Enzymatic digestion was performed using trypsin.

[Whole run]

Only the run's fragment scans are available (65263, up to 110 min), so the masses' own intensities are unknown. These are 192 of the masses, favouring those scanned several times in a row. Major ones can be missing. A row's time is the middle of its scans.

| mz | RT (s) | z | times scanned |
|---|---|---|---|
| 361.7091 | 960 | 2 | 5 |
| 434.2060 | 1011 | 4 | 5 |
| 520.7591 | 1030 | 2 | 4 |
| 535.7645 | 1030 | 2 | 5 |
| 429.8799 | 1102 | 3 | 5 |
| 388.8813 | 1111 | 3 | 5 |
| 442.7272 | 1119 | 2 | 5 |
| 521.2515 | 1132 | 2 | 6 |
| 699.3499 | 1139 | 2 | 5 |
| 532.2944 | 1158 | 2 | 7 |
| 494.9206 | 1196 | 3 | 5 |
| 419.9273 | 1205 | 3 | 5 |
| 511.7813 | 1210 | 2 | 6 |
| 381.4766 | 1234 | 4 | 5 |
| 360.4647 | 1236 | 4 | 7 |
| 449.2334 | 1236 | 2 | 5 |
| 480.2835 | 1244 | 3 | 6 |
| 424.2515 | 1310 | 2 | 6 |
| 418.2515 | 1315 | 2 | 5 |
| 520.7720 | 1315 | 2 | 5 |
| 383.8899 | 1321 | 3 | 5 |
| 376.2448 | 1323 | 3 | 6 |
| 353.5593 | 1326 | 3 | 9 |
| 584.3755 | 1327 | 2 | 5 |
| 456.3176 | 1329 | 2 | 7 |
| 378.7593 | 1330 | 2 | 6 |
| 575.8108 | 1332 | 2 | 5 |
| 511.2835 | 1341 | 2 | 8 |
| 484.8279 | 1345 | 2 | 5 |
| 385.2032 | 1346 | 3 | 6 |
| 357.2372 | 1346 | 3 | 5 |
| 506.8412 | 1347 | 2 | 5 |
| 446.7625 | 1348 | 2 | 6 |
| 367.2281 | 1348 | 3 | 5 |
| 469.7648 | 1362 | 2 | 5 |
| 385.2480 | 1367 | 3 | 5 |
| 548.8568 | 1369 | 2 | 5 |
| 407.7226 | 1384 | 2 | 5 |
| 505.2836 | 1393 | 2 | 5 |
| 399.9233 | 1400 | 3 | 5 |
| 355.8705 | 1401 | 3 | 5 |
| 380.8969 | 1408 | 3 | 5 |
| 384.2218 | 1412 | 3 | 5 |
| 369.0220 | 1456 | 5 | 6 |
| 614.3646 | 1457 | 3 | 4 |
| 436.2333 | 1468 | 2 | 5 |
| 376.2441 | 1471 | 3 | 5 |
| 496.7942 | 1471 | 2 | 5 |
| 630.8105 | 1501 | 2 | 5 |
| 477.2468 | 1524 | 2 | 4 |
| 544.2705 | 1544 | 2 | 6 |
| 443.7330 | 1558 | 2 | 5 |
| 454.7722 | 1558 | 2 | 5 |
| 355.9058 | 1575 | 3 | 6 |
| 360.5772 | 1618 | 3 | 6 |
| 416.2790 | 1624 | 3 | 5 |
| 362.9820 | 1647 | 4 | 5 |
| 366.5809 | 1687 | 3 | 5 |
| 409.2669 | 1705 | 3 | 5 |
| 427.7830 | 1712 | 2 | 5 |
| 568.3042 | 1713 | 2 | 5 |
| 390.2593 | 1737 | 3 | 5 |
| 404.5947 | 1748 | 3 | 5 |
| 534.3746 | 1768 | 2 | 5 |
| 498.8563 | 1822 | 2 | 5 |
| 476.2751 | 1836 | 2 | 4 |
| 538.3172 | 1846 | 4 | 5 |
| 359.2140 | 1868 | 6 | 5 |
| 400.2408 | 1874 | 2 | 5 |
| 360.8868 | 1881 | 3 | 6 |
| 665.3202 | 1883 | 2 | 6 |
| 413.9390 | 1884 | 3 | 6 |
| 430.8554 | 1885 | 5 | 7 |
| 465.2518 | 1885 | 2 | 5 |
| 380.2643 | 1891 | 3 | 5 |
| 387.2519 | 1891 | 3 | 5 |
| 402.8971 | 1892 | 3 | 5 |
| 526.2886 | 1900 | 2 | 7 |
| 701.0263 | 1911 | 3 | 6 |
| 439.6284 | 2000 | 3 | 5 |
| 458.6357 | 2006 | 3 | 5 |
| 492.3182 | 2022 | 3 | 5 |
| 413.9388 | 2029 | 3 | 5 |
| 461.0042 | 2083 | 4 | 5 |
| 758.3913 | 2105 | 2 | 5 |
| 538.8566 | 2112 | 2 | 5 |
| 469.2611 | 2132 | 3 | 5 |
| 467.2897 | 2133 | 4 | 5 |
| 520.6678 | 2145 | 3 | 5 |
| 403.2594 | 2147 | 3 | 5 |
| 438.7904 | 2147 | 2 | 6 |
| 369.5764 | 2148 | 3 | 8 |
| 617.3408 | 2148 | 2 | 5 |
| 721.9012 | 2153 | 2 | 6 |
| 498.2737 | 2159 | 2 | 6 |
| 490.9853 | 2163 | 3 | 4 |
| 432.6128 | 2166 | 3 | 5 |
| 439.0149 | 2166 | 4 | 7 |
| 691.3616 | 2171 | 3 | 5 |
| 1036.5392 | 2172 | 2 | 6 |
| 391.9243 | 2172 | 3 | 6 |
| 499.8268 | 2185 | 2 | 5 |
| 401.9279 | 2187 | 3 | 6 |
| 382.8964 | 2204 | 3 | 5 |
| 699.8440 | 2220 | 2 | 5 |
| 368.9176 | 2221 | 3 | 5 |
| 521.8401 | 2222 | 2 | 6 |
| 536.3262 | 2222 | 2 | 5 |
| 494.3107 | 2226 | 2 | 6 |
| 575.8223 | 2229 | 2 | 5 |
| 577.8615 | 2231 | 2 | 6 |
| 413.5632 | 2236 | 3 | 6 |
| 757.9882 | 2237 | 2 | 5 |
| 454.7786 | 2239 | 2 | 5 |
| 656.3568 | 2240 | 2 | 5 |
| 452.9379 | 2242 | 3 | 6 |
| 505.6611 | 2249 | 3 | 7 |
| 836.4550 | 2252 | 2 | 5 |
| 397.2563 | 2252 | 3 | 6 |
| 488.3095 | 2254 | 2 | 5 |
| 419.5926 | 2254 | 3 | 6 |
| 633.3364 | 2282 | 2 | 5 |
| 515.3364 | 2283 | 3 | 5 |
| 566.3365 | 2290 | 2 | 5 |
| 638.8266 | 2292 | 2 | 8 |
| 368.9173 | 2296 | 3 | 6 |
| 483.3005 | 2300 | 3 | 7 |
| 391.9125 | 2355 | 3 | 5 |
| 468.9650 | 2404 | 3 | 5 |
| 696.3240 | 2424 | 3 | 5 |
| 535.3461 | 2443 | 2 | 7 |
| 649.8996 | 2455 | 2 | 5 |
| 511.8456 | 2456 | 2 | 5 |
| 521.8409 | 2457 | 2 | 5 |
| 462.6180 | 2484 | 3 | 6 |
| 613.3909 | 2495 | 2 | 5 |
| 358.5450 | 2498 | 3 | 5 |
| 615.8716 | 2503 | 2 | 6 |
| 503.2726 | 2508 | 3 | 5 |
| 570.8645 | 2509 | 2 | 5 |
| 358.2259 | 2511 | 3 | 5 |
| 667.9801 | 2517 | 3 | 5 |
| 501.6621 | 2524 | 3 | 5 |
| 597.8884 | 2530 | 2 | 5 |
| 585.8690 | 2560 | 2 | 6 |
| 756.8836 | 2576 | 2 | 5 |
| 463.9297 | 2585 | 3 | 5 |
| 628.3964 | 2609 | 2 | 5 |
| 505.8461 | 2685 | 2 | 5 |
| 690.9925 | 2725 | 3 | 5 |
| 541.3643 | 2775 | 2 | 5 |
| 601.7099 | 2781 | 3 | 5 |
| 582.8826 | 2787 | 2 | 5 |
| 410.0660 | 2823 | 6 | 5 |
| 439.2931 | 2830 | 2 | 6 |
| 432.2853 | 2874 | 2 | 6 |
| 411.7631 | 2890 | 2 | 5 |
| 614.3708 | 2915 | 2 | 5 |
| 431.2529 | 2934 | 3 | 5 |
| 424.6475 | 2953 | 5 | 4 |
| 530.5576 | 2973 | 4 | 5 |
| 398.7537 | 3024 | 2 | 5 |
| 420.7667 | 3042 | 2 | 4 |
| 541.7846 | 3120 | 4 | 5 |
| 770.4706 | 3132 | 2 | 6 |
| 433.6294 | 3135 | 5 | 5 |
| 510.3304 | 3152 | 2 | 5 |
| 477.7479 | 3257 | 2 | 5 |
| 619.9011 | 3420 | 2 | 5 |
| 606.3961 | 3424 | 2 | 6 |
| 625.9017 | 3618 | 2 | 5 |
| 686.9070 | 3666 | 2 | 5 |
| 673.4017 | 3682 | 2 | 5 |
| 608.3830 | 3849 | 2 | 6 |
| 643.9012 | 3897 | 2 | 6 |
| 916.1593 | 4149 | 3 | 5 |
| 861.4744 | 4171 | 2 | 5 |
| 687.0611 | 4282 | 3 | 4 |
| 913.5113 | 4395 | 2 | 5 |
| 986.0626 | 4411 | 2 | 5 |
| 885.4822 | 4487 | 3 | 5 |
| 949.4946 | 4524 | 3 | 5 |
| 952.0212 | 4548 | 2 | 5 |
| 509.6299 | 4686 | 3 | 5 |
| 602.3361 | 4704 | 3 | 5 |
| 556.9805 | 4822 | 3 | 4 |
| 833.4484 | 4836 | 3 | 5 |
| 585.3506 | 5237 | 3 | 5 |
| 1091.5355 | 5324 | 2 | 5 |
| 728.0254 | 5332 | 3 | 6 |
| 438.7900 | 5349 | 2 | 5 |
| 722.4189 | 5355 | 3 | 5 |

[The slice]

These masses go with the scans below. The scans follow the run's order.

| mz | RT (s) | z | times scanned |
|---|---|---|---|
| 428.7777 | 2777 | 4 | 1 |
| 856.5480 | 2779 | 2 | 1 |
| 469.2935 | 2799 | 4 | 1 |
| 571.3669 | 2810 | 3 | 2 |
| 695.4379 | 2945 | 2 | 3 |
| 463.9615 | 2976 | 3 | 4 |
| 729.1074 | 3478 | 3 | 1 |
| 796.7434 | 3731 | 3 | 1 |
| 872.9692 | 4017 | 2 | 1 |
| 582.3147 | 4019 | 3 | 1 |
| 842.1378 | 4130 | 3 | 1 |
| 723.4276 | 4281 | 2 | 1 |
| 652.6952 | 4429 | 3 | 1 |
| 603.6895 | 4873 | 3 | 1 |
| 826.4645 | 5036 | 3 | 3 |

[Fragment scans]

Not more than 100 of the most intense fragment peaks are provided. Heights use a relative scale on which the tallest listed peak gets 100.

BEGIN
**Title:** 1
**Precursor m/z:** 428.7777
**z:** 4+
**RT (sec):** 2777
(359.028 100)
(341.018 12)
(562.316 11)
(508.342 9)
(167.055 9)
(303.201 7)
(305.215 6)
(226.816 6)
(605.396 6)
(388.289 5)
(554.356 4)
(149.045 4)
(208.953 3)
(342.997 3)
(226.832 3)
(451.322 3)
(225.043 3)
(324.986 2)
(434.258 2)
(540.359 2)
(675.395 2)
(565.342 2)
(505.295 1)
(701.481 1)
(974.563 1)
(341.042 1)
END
Annotated peaks: 451.322 is y1+ +K(tmtpro), 508.342 is y2+ +G, 605.396 is y3+ +P, 303.201 is y3++, 434.258 is b1+ +(tmtpro)-E, 505.295 is b2+ +A, 562.316 is b3+ +G, 675.395 is b4+ +L, 554.356 is b5++ +K(tmtpro), 305.215 is tag ion
Candidate: (tmtpro)-EAGLK(tmtpro)PGK(tmtpro)
How sure: 0.99

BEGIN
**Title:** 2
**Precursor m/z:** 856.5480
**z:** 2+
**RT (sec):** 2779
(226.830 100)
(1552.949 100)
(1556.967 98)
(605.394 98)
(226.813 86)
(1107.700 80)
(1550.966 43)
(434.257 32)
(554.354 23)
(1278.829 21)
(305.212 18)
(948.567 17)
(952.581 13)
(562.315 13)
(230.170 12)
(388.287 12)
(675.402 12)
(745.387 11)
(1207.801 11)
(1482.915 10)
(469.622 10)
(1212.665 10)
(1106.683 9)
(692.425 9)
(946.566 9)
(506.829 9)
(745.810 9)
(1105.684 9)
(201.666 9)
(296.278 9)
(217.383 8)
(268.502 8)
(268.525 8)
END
Same neutral mass as scan 1, at another charge and at about the same time. Shared peaks include that scan's b1+, b3+, b4+, b5++ and y3+.
Annotated peaks: 605.394 is y3+ +PGK(tmtpro), 1207.801 is y6+ +GLK(tmtpro), 1278.829 is y7+ +A, 434.257 is b1+ +(tmtpro)-E, 562.315 is b3+ +AG, 675.402 is b4+ +L, 1107.700 is b5+ +K(tmtpro), 554.354 is b5++, 305.212 is tag ion
Candidate: (tmtpro)-EAGLK(tmtpro)PGK(tmtpro)
How sure: 0.98

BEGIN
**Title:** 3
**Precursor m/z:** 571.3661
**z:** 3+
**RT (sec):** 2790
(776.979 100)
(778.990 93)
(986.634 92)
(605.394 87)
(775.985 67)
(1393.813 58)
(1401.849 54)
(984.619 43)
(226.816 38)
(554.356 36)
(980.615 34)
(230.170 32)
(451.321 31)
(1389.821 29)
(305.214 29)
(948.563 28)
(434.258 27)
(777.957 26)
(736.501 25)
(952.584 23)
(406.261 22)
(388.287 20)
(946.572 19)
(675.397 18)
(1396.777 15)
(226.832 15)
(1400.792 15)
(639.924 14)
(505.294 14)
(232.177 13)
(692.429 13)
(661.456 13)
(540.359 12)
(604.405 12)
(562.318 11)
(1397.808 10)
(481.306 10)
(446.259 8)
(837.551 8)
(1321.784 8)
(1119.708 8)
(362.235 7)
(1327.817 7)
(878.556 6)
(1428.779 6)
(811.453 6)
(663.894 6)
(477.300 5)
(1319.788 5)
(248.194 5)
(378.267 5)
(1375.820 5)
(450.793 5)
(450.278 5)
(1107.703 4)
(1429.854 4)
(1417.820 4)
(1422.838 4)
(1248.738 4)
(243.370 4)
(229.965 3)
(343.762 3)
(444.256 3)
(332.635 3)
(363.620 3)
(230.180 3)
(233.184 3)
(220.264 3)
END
The same neutral mass as scan 2, at another charge and at about the same time. The peaks in common include scan 2's b1+, b3+, b4+, b5+, b5++ and y3+.
Annotated peaks: 451.321 is y1+ +K(tmtpro), 605.394 is y3+ +PG, 604.405 is y6++ +GLK(tmtpro), 639.924 is y7++ +A, 434.258 is b1+ +(tmtpro)-E, 505.294 is b2+ +A, 562.318 is b3+ +G, 675.397 is b4+ +L, 1107.703 is b5+ +K(tmtpro), 554.356 is b5++, 406.261 is a1+, 477.300 is a2+, 305.214 is tag ion
Candidate: (tmtpro)-EAGLK(tmtpro)PGK(tmtpro)
How sure: 0.99

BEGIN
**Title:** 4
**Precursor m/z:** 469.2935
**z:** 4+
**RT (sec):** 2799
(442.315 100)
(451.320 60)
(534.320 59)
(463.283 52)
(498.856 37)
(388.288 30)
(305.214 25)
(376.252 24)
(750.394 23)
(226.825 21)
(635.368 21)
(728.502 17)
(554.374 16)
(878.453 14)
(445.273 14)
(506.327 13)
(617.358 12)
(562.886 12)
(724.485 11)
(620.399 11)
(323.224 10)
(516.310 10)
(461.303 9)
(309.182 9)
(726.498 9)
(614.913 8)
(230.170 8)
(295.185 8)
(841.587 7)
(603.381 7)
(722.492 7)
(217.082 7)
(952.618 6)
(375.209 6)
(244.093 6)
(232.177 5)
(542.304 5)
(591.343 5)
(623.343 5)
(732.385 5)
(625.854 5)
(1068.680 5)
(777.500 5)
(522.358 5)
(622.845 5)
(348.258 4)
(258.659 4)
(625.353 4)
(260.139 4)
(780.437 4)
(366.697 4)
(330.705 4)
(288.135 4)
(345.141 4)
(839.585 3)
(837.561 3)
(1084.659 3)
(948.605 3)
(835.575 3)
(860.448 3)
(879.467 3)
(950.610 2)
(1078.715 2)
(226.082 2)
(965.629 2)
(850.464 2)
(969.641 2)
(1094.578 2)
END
Annotated peaks: 451.320 is y1+ +K(tmtpro), 442.315 is y2++ +K(tmtpro), 498.856 is y3++ +L, 562.886 is y4++ +Q, 620.399 is y5++ +D, 376.252 is b1+ +(tmtpro)-A, 463.283 is b2+ +S, 534.320 is b3+ +A, 635.368 is b4+ +T, 750.394 is b5+ +D, 878.453 is b6+ +Q, 554.374 is y4-NH3++, 445.273 is b2-H2O+, 516.310 is b3-H2O+, 617.358 is b4-H2O+, 732.385 is b5-H2O+, 860.448 is b6-H2O+, 348.258 is a1+, 506.327 is a3+, 850.464 is a6+, 217.082 is int. TD, 244.093 is int. DQ, 345.141 is int. TDQ, 305.214 is tag ion
Candidate: (tmtpro)-ASATDQLK(tmtpro)K(tmtpro)
How sure: 0.99

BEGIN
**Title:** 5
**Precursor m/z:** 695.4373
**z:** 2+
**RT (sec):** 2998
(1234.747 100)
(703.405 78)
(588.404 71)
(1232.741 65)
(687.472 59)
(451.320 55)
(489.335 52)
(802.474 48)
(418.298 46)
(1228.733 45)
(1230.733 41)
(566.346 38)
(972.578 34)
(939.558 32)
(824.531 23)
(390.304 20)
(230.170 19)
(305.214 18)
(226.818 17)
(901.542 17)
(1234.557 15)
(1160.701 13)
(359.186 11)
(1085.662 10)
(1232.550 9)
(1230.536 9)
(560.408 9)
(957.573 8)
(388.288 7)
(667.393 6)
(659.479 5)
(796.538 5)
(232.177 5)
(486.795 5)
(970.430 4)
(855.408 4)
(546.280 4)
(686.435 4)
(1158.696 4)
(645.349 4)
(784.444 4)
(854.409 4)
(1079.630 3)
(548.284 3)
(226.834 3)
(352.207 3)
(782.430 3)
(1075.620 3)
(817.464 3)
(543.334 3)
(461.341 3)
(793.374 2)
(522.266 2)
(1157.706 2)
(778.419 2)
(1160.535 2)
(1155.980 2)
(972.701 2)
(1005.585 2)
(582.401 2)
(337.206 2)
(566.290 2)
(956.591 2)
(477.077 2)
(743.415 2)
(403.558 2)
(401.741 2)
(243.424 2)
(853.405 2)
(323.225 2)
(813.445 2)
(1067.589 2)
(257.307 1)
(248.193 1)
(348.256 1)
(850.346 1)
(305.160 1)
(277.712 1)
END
Annotated peaks: 451.320 is y1+ +K(tmtpro), 566.346 is y2+ +D, 703.405 is y3+ +H, 802.474 is y4+ +V, 401.741 is y4++, 901.542 is y5+ +V, 972.578 is y6+ +A, 486.795 is y6++, 418.298 is b1+ +(tmtpro)-L, 489.335 is b2+ +A, 588.404 is b3+ +V, 687.472 is b4+ +V, 824.531 is b5+ +H, 939.558 is b6+ +D, 390.304 is a1+, 461.341 is a2+, 560.408 is a3+, 659.479 is a4+, 796.538 is a5+, 686.435 is prec-H2O++, 305.214 is tag ion
Candidate: (tmtpro)-LAVVHDK(tmtpro)
How sure: 0.99

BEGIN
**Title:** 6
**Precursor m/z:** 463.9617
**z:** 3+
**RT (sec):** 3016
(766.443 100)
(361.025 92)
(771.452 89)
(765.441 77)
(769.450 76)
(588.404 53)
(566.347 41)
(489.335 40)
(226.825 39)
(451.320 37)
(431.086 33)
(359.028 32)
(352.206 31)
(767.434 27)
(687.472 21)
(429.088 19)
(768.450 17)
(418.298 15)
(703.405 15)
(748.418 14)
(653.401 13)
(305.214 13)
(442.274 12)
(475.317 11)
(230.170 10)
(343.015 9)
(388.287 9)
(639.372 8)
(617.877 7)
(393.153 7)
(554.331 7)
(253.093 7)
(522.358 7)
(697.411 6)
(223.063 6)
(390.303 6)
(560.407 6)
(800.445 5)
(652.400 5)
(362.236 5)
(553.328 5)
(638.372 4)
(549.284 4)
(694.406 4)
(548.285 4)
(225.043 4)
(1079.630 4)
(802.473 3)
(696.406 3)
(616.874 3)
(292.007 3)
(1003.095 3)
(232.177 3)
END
Same neutral mass as scan 5, at another charge and at about the same time. The peaks in common include scan 5's b1+, b2+, b3+, b4+, y1+, y2+, y3+ and y4+.
Annotated peaks: 451.320 is y1+ +K(tmtpro), 566.347 is y2+ +D, 703.405 is y3+ +H, 352.206 is y3++, 802.473 is y4+ +V, 418.298 is b1+ +(tmtpro)-L, 489.335 is b2+ +A, 588.404 is b3+ +V, 687.472 is b4+ +V, 442.274 is y5-H2O++, 390.303 is a1+, 560.407 is a3+, 305.214 is tag ion
Candidate: (tmtpro)-LAVVHDK(tmtpro)
How sure: 0.99

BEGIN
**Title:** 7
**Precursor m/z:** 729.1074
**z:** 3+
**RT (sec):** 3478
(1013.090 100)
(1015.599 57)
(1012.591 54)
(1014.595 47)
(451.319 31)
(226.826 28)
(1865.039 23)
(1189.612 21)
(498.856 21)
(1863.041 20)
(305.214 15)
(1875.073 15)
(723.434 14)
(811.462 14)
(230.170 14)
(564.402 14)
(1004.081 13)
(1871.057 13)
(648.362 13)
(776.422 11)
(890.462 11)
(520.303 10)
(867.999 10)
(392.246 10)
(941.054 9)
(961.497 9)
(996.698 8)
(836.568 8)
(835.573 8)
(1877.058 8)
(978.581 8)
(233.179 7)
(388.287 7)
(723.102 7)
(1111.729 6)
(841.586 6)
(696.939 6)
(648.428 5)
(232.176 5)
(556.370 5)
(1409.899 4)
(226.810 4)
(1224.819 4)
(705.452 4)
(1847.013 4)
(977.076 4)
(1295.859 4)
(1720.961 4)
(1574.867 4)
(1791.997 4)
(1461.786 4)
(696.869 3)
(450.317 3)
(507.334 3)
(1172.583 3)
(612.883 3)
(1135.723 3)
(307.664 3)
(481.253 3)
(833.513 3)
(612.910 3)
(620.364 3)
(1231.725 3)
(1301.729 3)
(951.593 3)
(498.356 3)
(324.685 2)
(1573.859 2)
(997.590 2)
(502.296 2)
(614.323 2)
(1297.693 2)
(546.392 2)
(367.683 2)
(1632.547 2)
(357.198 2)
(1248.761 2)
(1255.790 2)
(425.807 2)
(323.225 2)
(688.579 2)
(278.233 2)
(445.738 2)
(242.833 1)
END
Annotated peaks: 451.319 is y1+ +K(tmtpro), 564.402 is y2+ +L, 996.698 is y3+ +K(tmtpro), 498.856 is y3++, 1111.729 is y4+ +D, 556.370 is y4++, 1224.819 is y5+ +L, 612.910 is y5++, 1295.859 is y6+ +A, 648.428 is y6++, 1409.899 is y7+ +N, 705.452 is y7++, 833.513 is y9++ +QQ, 392.246 is b1+ +(tmtpro)-S, 520.303 is b2+ +Q, 648.362 is b3+ +Q, 776.422 is b4+ +Q, 890.462 is b5+ +N, 961.497 is b6+ +A, 1189.612 is b8+ +LD, 811.462 is b9++ +K(tmtpro), 867.999 is b10++ +L, 546.392 is y2-H2O+, 696.939 is y7-NH3++, 502.296 is b2-H2O+, 1172.583 is b8-NH3+, 620.364 is a3+, 723.102 is prec-H2O+++, 723.434 is prec-NH3+++, 305.214 is tag ion
Candidate: (tmtpro)-SQQQNALDK(tmtpro)LK(tmtpro)
How sure: 0.99

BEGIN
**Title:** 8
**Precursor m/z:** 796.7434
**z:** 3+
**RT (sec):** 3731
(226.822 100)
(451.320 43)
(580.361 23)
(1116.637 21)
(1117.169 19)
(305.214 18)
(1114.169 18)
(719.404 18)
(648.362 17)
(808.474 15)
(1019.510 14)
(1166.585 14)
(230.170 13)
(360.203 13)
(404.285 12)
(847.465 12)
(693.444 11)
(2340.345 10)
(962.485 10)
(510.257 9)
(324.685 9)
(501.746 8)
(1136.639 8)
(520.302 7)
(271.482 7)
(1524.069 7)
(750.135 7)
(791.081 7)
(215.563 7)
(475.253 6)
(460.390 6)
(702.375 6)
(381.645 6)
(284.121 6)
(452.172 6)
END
Annotated peaks: 451.320 is y1+ +K(tmtpro), 580.361 is y2+ +E, 693.444 is y3+ +L, 808.474 is y4+ +D, 520.302 is b2+ +(tmtpro)-SQ, 648.362 is b3+ +Q, 719.404 is b4+ +A, 847.465 is b5+ +Q, 962.485 is b6+ +D, 1019.510 is b7+ +G, 1166.585 is b8+ +F, 702.375 is b4-NH3+, 791.081 is prec-NH3+++, 305.214 is tag ion
Candidate: (tmtpro)-SQQAQDGFVEDADLEK(tmtpro)
How sure: 0.99

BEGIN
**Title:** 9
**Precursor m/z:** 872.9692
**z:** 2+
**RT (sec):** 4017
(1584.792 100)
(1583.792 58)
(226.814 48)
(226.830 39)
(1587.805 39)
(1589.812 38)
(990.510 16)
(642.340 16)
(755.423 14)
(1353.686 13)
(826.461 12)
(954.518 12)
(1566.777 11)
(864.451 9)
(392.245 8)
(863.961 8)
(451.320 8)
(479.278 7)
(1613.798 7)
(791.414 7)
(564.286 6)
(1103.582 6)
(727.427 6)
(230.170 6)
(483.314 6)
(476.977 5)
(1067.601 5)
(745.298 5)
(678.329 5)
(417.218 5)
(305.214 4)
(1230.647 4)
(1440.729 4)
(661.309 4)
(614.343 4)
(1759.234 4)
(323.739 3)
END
Annotated peaks: 417.218 is y4+, 564.286 is y5+ +F, 678.329 is y6+ +N, 791.414 is y7+ +I, 990.510 is y9+ +AQ, 1103.582 is y10+ +I, 1353.686 is y12+ +SY, 392.245 is b1+ +(tmtpro)-S, 479.278 is b2+ +S, 642.340 is b3+ +Y, 755.423 is b4+ +I, 826.461 is b5+ +A, 954.518 is b6+ +Q, 1067.601 is b7+ +I, 661.309 is y6-NH3+, 614.343 is a3+, 727.427 is a4+, 863.961 is prec-H2O++, 864.451 is prec-NH3++, 305.214 is tag ion
Candidate: (tmtpro)-SSYIAQINFGGQR
How sure: 0.99

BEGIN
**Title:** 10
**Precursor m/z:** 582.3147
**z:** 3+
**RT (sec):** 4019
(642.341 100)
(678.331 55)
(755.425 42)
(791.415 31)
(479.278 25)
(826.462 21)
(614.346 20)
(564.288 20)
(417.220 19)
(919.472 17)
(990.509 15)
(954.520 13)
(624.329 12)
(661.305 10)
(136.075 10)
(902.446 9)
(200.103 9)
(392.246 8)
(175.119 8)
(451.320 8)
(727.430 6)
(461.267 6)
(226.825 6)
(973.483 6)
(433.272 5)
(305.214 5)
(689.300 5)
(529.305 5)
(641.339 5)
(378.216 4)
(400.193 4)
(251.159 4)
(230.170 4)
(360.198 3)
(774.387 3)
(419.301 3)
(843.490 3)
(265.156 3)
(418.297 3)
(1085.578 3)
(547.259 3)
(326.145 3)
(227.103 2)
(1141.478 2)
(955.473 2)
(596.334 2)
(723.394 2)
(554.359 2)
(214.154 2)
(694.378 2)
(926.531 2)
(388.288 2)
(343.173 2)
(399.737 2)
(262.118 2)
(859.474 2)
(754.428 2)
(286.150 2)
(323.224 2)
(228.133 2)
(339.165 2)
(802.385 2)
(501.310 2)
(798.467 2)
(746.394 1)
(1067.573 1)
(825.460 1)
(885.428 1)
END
Same neutral mass as scan 9, in a different charge state and at about the same time. Recurring here: that scan's b4+, b5+, b6+, y4+, y5+, y6+, y7+ and y9+.
Annotated peaks: 175.119 is y1+ +R, 360.198 is y3+ +GQ, 417.220 is y4+ +G, 564.288 is y5+ +F, 678.331 is y6+ +N, 791.415 is y7+ +I, 919.472 is y8+ +Q, 990.509 is y9+ +A, 392.246 is b1+ +(tmtpro)-S, 479.278 is b2+ +S, 642.341 is b3+ +Y, 755.425 is b4+ +I, 826.462 is b5+ +A, 954.520 is b6+ +Q, 286.150 is y2-NH3+, 343.173 is y3-NH3+, 400.193 is y4-NH3+, 547.259 is y5-NH3+, 661.305 is y6-NH3+, 774.387 is y7-NH3+, 902.446 is y8-NH3+, 973.483 is y9-NH3+, 461.267 is b2-H2O+, 624.329 is b3-H2O+, 614.346 is a3+, 727.430 is a4+, 798.467 is a5+, 926.531 is a6+, 200.103 is int. AQ, 228.133 is int. IN, 262.118 is int. NF, 136.075 is imm Y, 305.214 is tag ion
Candidate: (tmtpro)-SSYIAQINFGGQR
How sure: 0.99

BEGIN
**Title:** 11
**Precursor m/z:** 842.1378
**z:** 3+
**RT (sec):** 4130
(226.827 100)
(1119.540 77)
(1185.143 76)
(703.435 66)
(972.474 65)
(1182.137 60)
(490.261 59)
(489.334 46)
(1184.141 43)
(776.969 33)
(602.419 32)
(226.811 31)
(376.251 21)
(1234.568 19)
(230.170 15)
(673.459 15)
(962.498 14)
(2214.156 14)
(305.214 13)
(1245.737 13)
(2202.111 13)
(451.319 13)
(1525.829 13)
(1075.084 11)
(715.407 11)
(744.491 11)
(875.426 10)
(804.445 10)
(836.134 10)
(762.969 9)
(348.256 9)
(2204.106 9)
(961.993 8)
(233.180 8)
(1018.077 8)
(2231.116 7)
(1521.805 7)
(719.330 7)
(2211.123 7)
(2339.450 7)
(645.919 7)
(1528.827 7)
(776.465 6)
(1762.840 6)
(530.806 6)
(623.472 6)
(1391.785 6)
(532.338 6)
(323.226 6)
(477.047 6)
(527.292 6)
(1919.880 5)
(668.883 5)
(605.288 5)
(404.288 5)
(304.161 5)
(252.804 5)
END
Annotated peaks: 304.161 is y2+ +ER, 490.261 is y4+ +SV, 605.288 is y5+ +D, 719.330 is y6+ +N, 875.426 is y8+ +GV, 972.474 is y9+ +P, 1119.540 is y10+ +F, 1234.568 is y11+ +D, 961.993 is y15++, 1075.084 is y17++ +LI, 376.251 is b1+ +(tmtpro)-A, 489.334 is b2+ +L, 602.419 is b3+ +I, 673.459 is b4+ +A, 744.491 is b5+ +A, 645.919 is b7++ +NK(tmtpro), 703.435 is b8++ +D, 776.969 is b9++ +F, 1018.077 is b14++, 348.256 is a1+, 836.134 is prec-H2O+++, 305.214 is tag ion, 962.498 is y15++ iso1
Candidate: (tmtpro)-ALIAANK(tmtpro)DFPGVNDSVER
How sure: 0.99

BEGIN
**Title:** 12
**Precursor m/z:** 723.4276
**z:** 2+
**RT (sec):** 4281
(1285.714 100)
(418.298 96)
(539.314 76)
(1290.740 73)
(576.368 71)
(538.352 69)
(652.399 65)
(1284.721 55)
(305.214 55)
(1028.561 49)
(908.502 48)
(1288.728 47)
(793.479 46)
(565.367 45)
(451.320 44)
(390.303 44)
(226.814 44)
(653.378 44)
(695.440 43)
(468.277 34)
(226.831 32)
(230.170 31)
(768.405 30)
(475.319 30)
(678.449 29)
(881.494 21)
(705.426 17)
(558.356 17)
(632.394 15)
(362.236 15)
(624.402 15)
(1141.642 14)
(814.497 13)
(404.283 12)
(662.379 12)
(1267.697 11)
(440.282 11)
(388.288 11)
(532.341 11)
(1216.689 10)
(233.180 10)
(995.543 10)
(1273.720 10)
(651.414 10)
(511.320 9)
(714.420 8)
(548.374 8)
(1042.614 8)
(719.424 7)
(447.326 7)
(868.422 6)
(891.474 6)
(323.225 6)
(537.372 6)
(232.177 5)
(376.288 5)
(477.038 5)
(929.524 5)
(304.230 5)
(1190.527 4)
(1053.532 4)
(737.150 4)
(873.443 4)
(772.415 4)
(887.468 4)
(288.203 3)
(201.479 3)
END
Annotated peaks: 451.320 is y1+ +K(tmtpro), 538.352 is y2+ +S, 653.378 is y3+ +D, 768.405 is y4+ +D, 881.494 is y5+ +L, 1028.561 is y6+ +F, 418.298 is b1+ +(tmtpro)-I, 565.367 is b2+ +F, 678.449 is b3+ +L, 793.479 is b4+ +D, 908.502 is b5+ +D, 995.543 is b6+ +S, 390.303 is a1+, 537.372 is a2+, 714.420 is prec-H2O++, 305.214 is tag ion
Candidate: (tmtpro)-IFLDDSK(tmtpro)
How sure: 0.99
Probably co-isolated: (tmtpro)-VLDSYIK(tmtpro) [z=2] - 632.394 is b3+, 719.424 is b4+, 814.497 is y4+, 929.524 is y5+, 1042.614 is y6+

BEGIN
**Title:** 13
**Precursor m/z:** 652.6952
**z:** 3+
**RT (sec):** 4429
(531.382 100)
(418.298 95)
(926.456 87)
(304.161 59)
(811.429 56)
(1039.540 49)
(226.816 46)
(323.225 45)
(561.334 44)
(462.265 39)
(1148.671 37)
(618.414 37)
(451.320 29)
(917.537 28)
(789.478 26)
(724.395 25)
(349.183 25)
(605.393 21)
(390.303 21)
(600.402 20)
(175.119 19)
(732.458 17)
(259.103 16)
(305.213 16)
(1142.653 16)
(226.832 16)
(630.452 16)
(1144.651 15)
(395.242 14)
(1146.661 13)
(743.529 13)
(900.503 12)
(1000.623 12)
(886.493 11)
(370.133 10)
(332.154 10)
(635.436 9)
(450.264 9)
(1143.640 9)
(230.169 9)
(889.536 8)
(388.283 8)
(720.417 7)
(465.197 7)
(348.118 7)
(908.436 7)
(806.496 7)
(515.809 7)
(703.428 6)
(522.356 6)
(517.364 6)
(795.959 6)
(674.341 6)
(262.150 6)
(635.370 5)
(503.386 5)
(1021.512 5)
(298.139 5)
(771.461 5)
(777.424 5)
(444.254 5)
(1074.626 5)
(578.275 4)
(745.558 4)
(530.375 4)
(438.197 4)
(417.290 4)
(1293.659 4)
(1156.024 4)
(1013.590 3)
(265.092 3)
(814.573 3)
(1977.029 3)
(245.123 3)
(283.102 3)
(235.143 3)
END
Annotated peaks: 175.119 is y1+ +R, 262.150 is y2+ +S, 349.183 is y3+ +S, 462.265 is y4+ +I, 561.334 is y5+ +V, 724.395 is y6+ +Y, 811.429 is y7+ +S, 926.456 is y8+ +D, 1039.540 is y9+ +L, 418.298 is b1+ +(tmtpro)-L, 531.382 is b2+ +I, 618.414 is b3+ +S, 732.458 is b4+ +N, 789.478 is b5+ +G, 917.537 is b6+ +Q, 245.123 is y2-NH3+, 332.154 is y3-NH3+, 444.254 is y4-H2O+, 600.402 is b3-H2O+, 771.461 is b5-H2O+, 900.503 is b6-NH3+, 1013.590 is b7-NH3+, 390.303 is a1+, 503.386 is a2+, 889.536 is a6+, 259.103 is int. SNG, 465.197 is int. DSYV, 305.213 is tag ion
Candidate: (tmtpro)-LISNGQLDSYVISSR
How sure: 0.99
Probably co-isolated: (tmtpro)-ILVIAADER [z=2] - 304.161 is y2+, 630.452 is b3+, 674.341 is y6+, 743.529 is b4+, 814.573 is b5+, 886.493 is y8+

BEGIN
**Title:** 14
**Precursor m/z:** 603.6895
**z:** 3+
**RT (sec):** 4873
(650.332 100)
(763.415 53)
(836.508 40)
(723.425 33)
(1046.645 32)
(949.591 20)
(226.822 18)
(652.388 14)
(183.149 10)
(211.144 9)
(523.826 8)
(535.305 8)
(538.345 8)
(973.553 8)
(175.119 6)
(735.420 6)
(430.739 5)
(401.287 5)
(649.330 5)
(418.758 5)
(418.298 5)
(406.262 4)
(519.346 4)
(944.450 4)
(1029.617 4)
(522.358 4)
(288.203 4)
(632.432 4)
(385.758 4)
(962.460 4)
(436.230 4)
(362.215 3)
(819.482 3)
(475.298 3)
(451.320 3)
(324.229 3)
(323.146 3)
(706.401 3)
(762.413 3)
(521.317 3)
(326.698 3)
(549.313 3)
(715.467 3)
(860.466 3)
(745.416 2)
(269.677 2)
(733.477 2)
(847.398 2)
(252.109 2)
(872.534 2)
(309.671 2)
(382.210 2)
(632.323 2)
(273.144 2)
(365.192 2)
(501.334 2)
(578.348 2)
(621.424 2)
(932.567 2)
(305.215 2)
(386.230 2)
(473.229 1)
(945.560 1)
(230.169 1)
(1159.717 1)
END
Annotated peaks: 175.119 is y1+ +R, 288.203 is y2+ +L, 401.287 is y3+ +L, 538.345 is y4+ +H, 269.677 is y4++, 652.388 is y5+ +N, 326.698 is y5++, 723.425 is y6+ +A, 362.215 is y6++, 836.508 is y7+ +L, 418.758 is y7++, 949.591 is y8+ +L, 475.298 is y8++, 1046.645 is y9+ +P, 523.826 is y9++, 406.262 is b1+ +(tmtpro)-T, 535.305 is b2+ +E, 650.332 is b3+ +D, 763.415 is b4+ +I, 860.466 is b5+ +P, 973.553 is b6+ +L, 521.317 is y4-NH3+, 706.401 is y6-NH3+, 819.482 is y7-NH3+, 932.567 is y8-NH3+, 1029.617 is y9-NH3+, 632.323 is b3-H2O+, 735.420 is a4+, 945.560 is a6+, 183.149 is int. IP-CO, 211.144 is int. IP, 252.109 is int. NH, 323.146 is int. ANH, 324.229 is int. IPL, 365.192 is int. NHL, 436.230 is int. LANH, 305.215 is tag ion
Candidate: (tmtpro)-TEDIPLLANHLLR
How sure: 0.99

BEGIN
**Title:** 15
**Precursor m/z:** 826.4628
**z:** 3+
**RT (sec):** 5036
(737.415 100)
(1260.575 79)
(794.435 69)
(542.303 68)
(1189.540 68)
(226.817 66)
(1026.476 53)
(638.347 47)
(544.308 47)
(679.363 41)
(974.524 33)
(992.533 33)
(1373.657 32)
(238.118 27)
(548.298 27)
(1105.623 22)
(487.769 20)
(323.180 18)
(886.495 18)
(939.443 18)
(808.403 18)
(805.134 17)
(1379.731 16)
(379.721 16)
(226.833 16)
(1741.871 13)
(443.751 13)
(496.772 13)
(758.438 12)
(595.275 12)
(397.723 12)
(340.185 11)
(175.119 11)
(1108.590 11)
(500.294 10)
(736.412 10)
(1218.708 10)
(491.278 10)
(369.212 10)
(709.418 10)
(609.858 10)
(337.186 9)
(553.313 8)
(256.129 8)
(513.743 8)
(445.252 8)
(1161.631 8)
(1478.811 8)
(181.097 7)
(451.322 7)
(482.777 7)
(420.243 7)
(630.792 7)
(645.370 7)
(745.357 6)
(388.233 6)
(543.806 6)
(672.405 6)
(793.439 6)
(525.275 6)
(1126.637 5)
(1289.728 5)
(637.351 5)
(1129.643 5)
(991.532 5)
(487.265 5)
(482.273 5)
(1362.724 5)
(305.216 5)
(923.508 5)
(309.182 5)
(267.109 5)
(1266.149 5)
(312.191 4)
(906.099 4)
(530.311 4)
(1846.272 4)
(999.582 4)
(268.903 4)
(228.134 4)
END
Annotated peaks: 175.119 is y1+ +R, 672.405 is y6+, 923.508 is y8+ +NH, 1108.590 is y10+ +NA, 1379.731 is y13+ +GTI, 1478.811 is y14+ +V, 548.298 is b2+ +(tmtpro)-EN, 758.438 is b4+ +PL, 886.495 is b5+ +Q, 999.582 is b6+ +I, 1362.724 is y13-NH3+, 305.216 is tag ion
Candidate: (tmtpro)-ENPLQIVGTINANHALLAQ(deam)R
How sure: 0.80
Not ruled out: none of these (0.20)

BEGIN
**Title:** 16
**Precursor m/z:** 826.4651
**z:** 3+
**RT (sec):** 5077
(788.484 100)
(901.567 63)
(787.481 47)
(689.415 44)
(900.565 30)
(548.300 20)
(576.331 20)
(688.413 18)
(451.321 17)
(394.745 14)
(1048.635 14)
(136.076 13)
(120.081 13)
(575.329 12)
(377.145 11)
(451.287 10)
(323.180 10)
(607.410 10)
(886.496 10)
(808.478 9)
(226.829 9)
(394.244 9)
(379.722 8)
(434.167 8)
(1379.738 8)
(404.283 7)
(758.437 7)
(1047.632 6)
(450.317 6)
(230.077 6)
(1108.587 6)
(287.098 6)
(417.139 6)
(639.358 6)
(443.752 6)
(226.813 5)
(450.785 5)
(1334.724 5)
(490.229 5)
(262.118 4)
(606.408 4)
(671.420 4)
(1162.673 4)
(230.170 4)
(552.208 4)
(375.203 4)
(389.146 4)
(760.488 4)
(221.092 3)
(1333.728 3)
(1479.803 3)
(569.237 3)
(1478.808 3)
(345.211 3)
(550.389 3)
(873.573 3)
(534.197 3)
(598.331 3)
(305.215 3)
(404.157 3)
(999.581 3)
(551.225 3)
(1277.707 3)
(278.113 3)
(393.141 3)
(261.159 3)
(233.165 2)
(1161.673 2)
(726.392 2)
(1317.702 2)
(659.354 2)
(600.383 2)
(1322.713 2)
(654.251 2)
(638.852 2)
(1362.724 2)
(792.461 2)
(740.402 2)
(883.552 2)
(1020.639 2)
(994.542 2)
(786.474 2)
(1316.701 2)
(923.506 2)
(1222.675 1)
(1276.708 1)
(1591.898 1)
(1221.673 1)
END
Annotated peaks: 600.383 is y5+, 671.420 is y6+ +A, 808.478 is y7+ +H, 923.506 is y8+ +N(deam), 994.542 is y9+ +A, 1108.587 is y10+ +N, 1221.673 is y11+ +I, 1322.713 is y12+ +T, 1379.738 is y13+ +G, 1478.808 is y14+ +V, 1591.898 is y15+ +I, 548.300 is b2+ +(tmtpro)-EN, 758.437 is b4+ +PL, 886.496 is b5+ +Q, 999.581 is b6+ +I, 1362.724 is y13-NH3+, 305.215 is tag ion, 1222.675 is y11+ iso1, 1479.803 is y14+ iso1
Candidate: (tmtpro)-ENPLQIVGTINAN(deam)HALLAQR
How sure: 0.90

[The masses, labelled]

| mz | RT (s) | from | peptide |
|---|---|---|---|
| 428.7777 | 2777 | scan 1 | (tmtpro)-EAGLK(tmtpro)PGK(tmtpro) |
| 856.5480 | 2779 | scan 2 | (tmtpro)-EAGLK(tmtpro)PGK(tmtpro) |
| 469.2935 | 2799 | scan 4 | (tmtpro)-ASATDQLK(tmtpro)K(tmtpro) |
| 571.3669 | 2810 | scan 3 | (tmtpro)-EAGLK(tmtpro)PGK(tmtpro) |
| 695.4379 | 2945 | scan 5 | (tmtpro)-LAVVHDK(tmtpro) |
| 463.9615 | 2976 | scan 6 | (tmtpro)-LAVVHDK(tmtpro) |
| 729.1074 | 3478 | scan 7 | (tmtpro)-SQQQNALDK(tmtpro)LK(tmtpro) |
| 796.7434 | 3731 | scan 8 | (tmtpro)-SQQAQDGFVEDADLEK(tmtpro) |
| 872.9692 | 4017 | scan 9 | (tmtpro)-SSYIAQINFGGQR |
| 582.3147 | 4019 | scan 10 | (tmtpro)-SSYIAQINFGGQR |
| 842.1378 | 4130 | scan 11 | (tmtpro)-ALIAANK(tmtpro)DFPGVNDSVER |
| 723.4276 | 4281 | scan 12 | (tmtpro)-IFLDDSK(tmtpro) |
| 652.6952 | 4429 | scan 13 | (tmtpro)-LISNGQLDSYVISSR |
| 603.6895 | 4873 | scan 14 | (tmtpro)-TEDIPLLANHLLR |
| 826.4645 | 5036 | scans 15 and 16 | (tmtpro)-ENPLQIVGTINAN(deam)HALLAQR |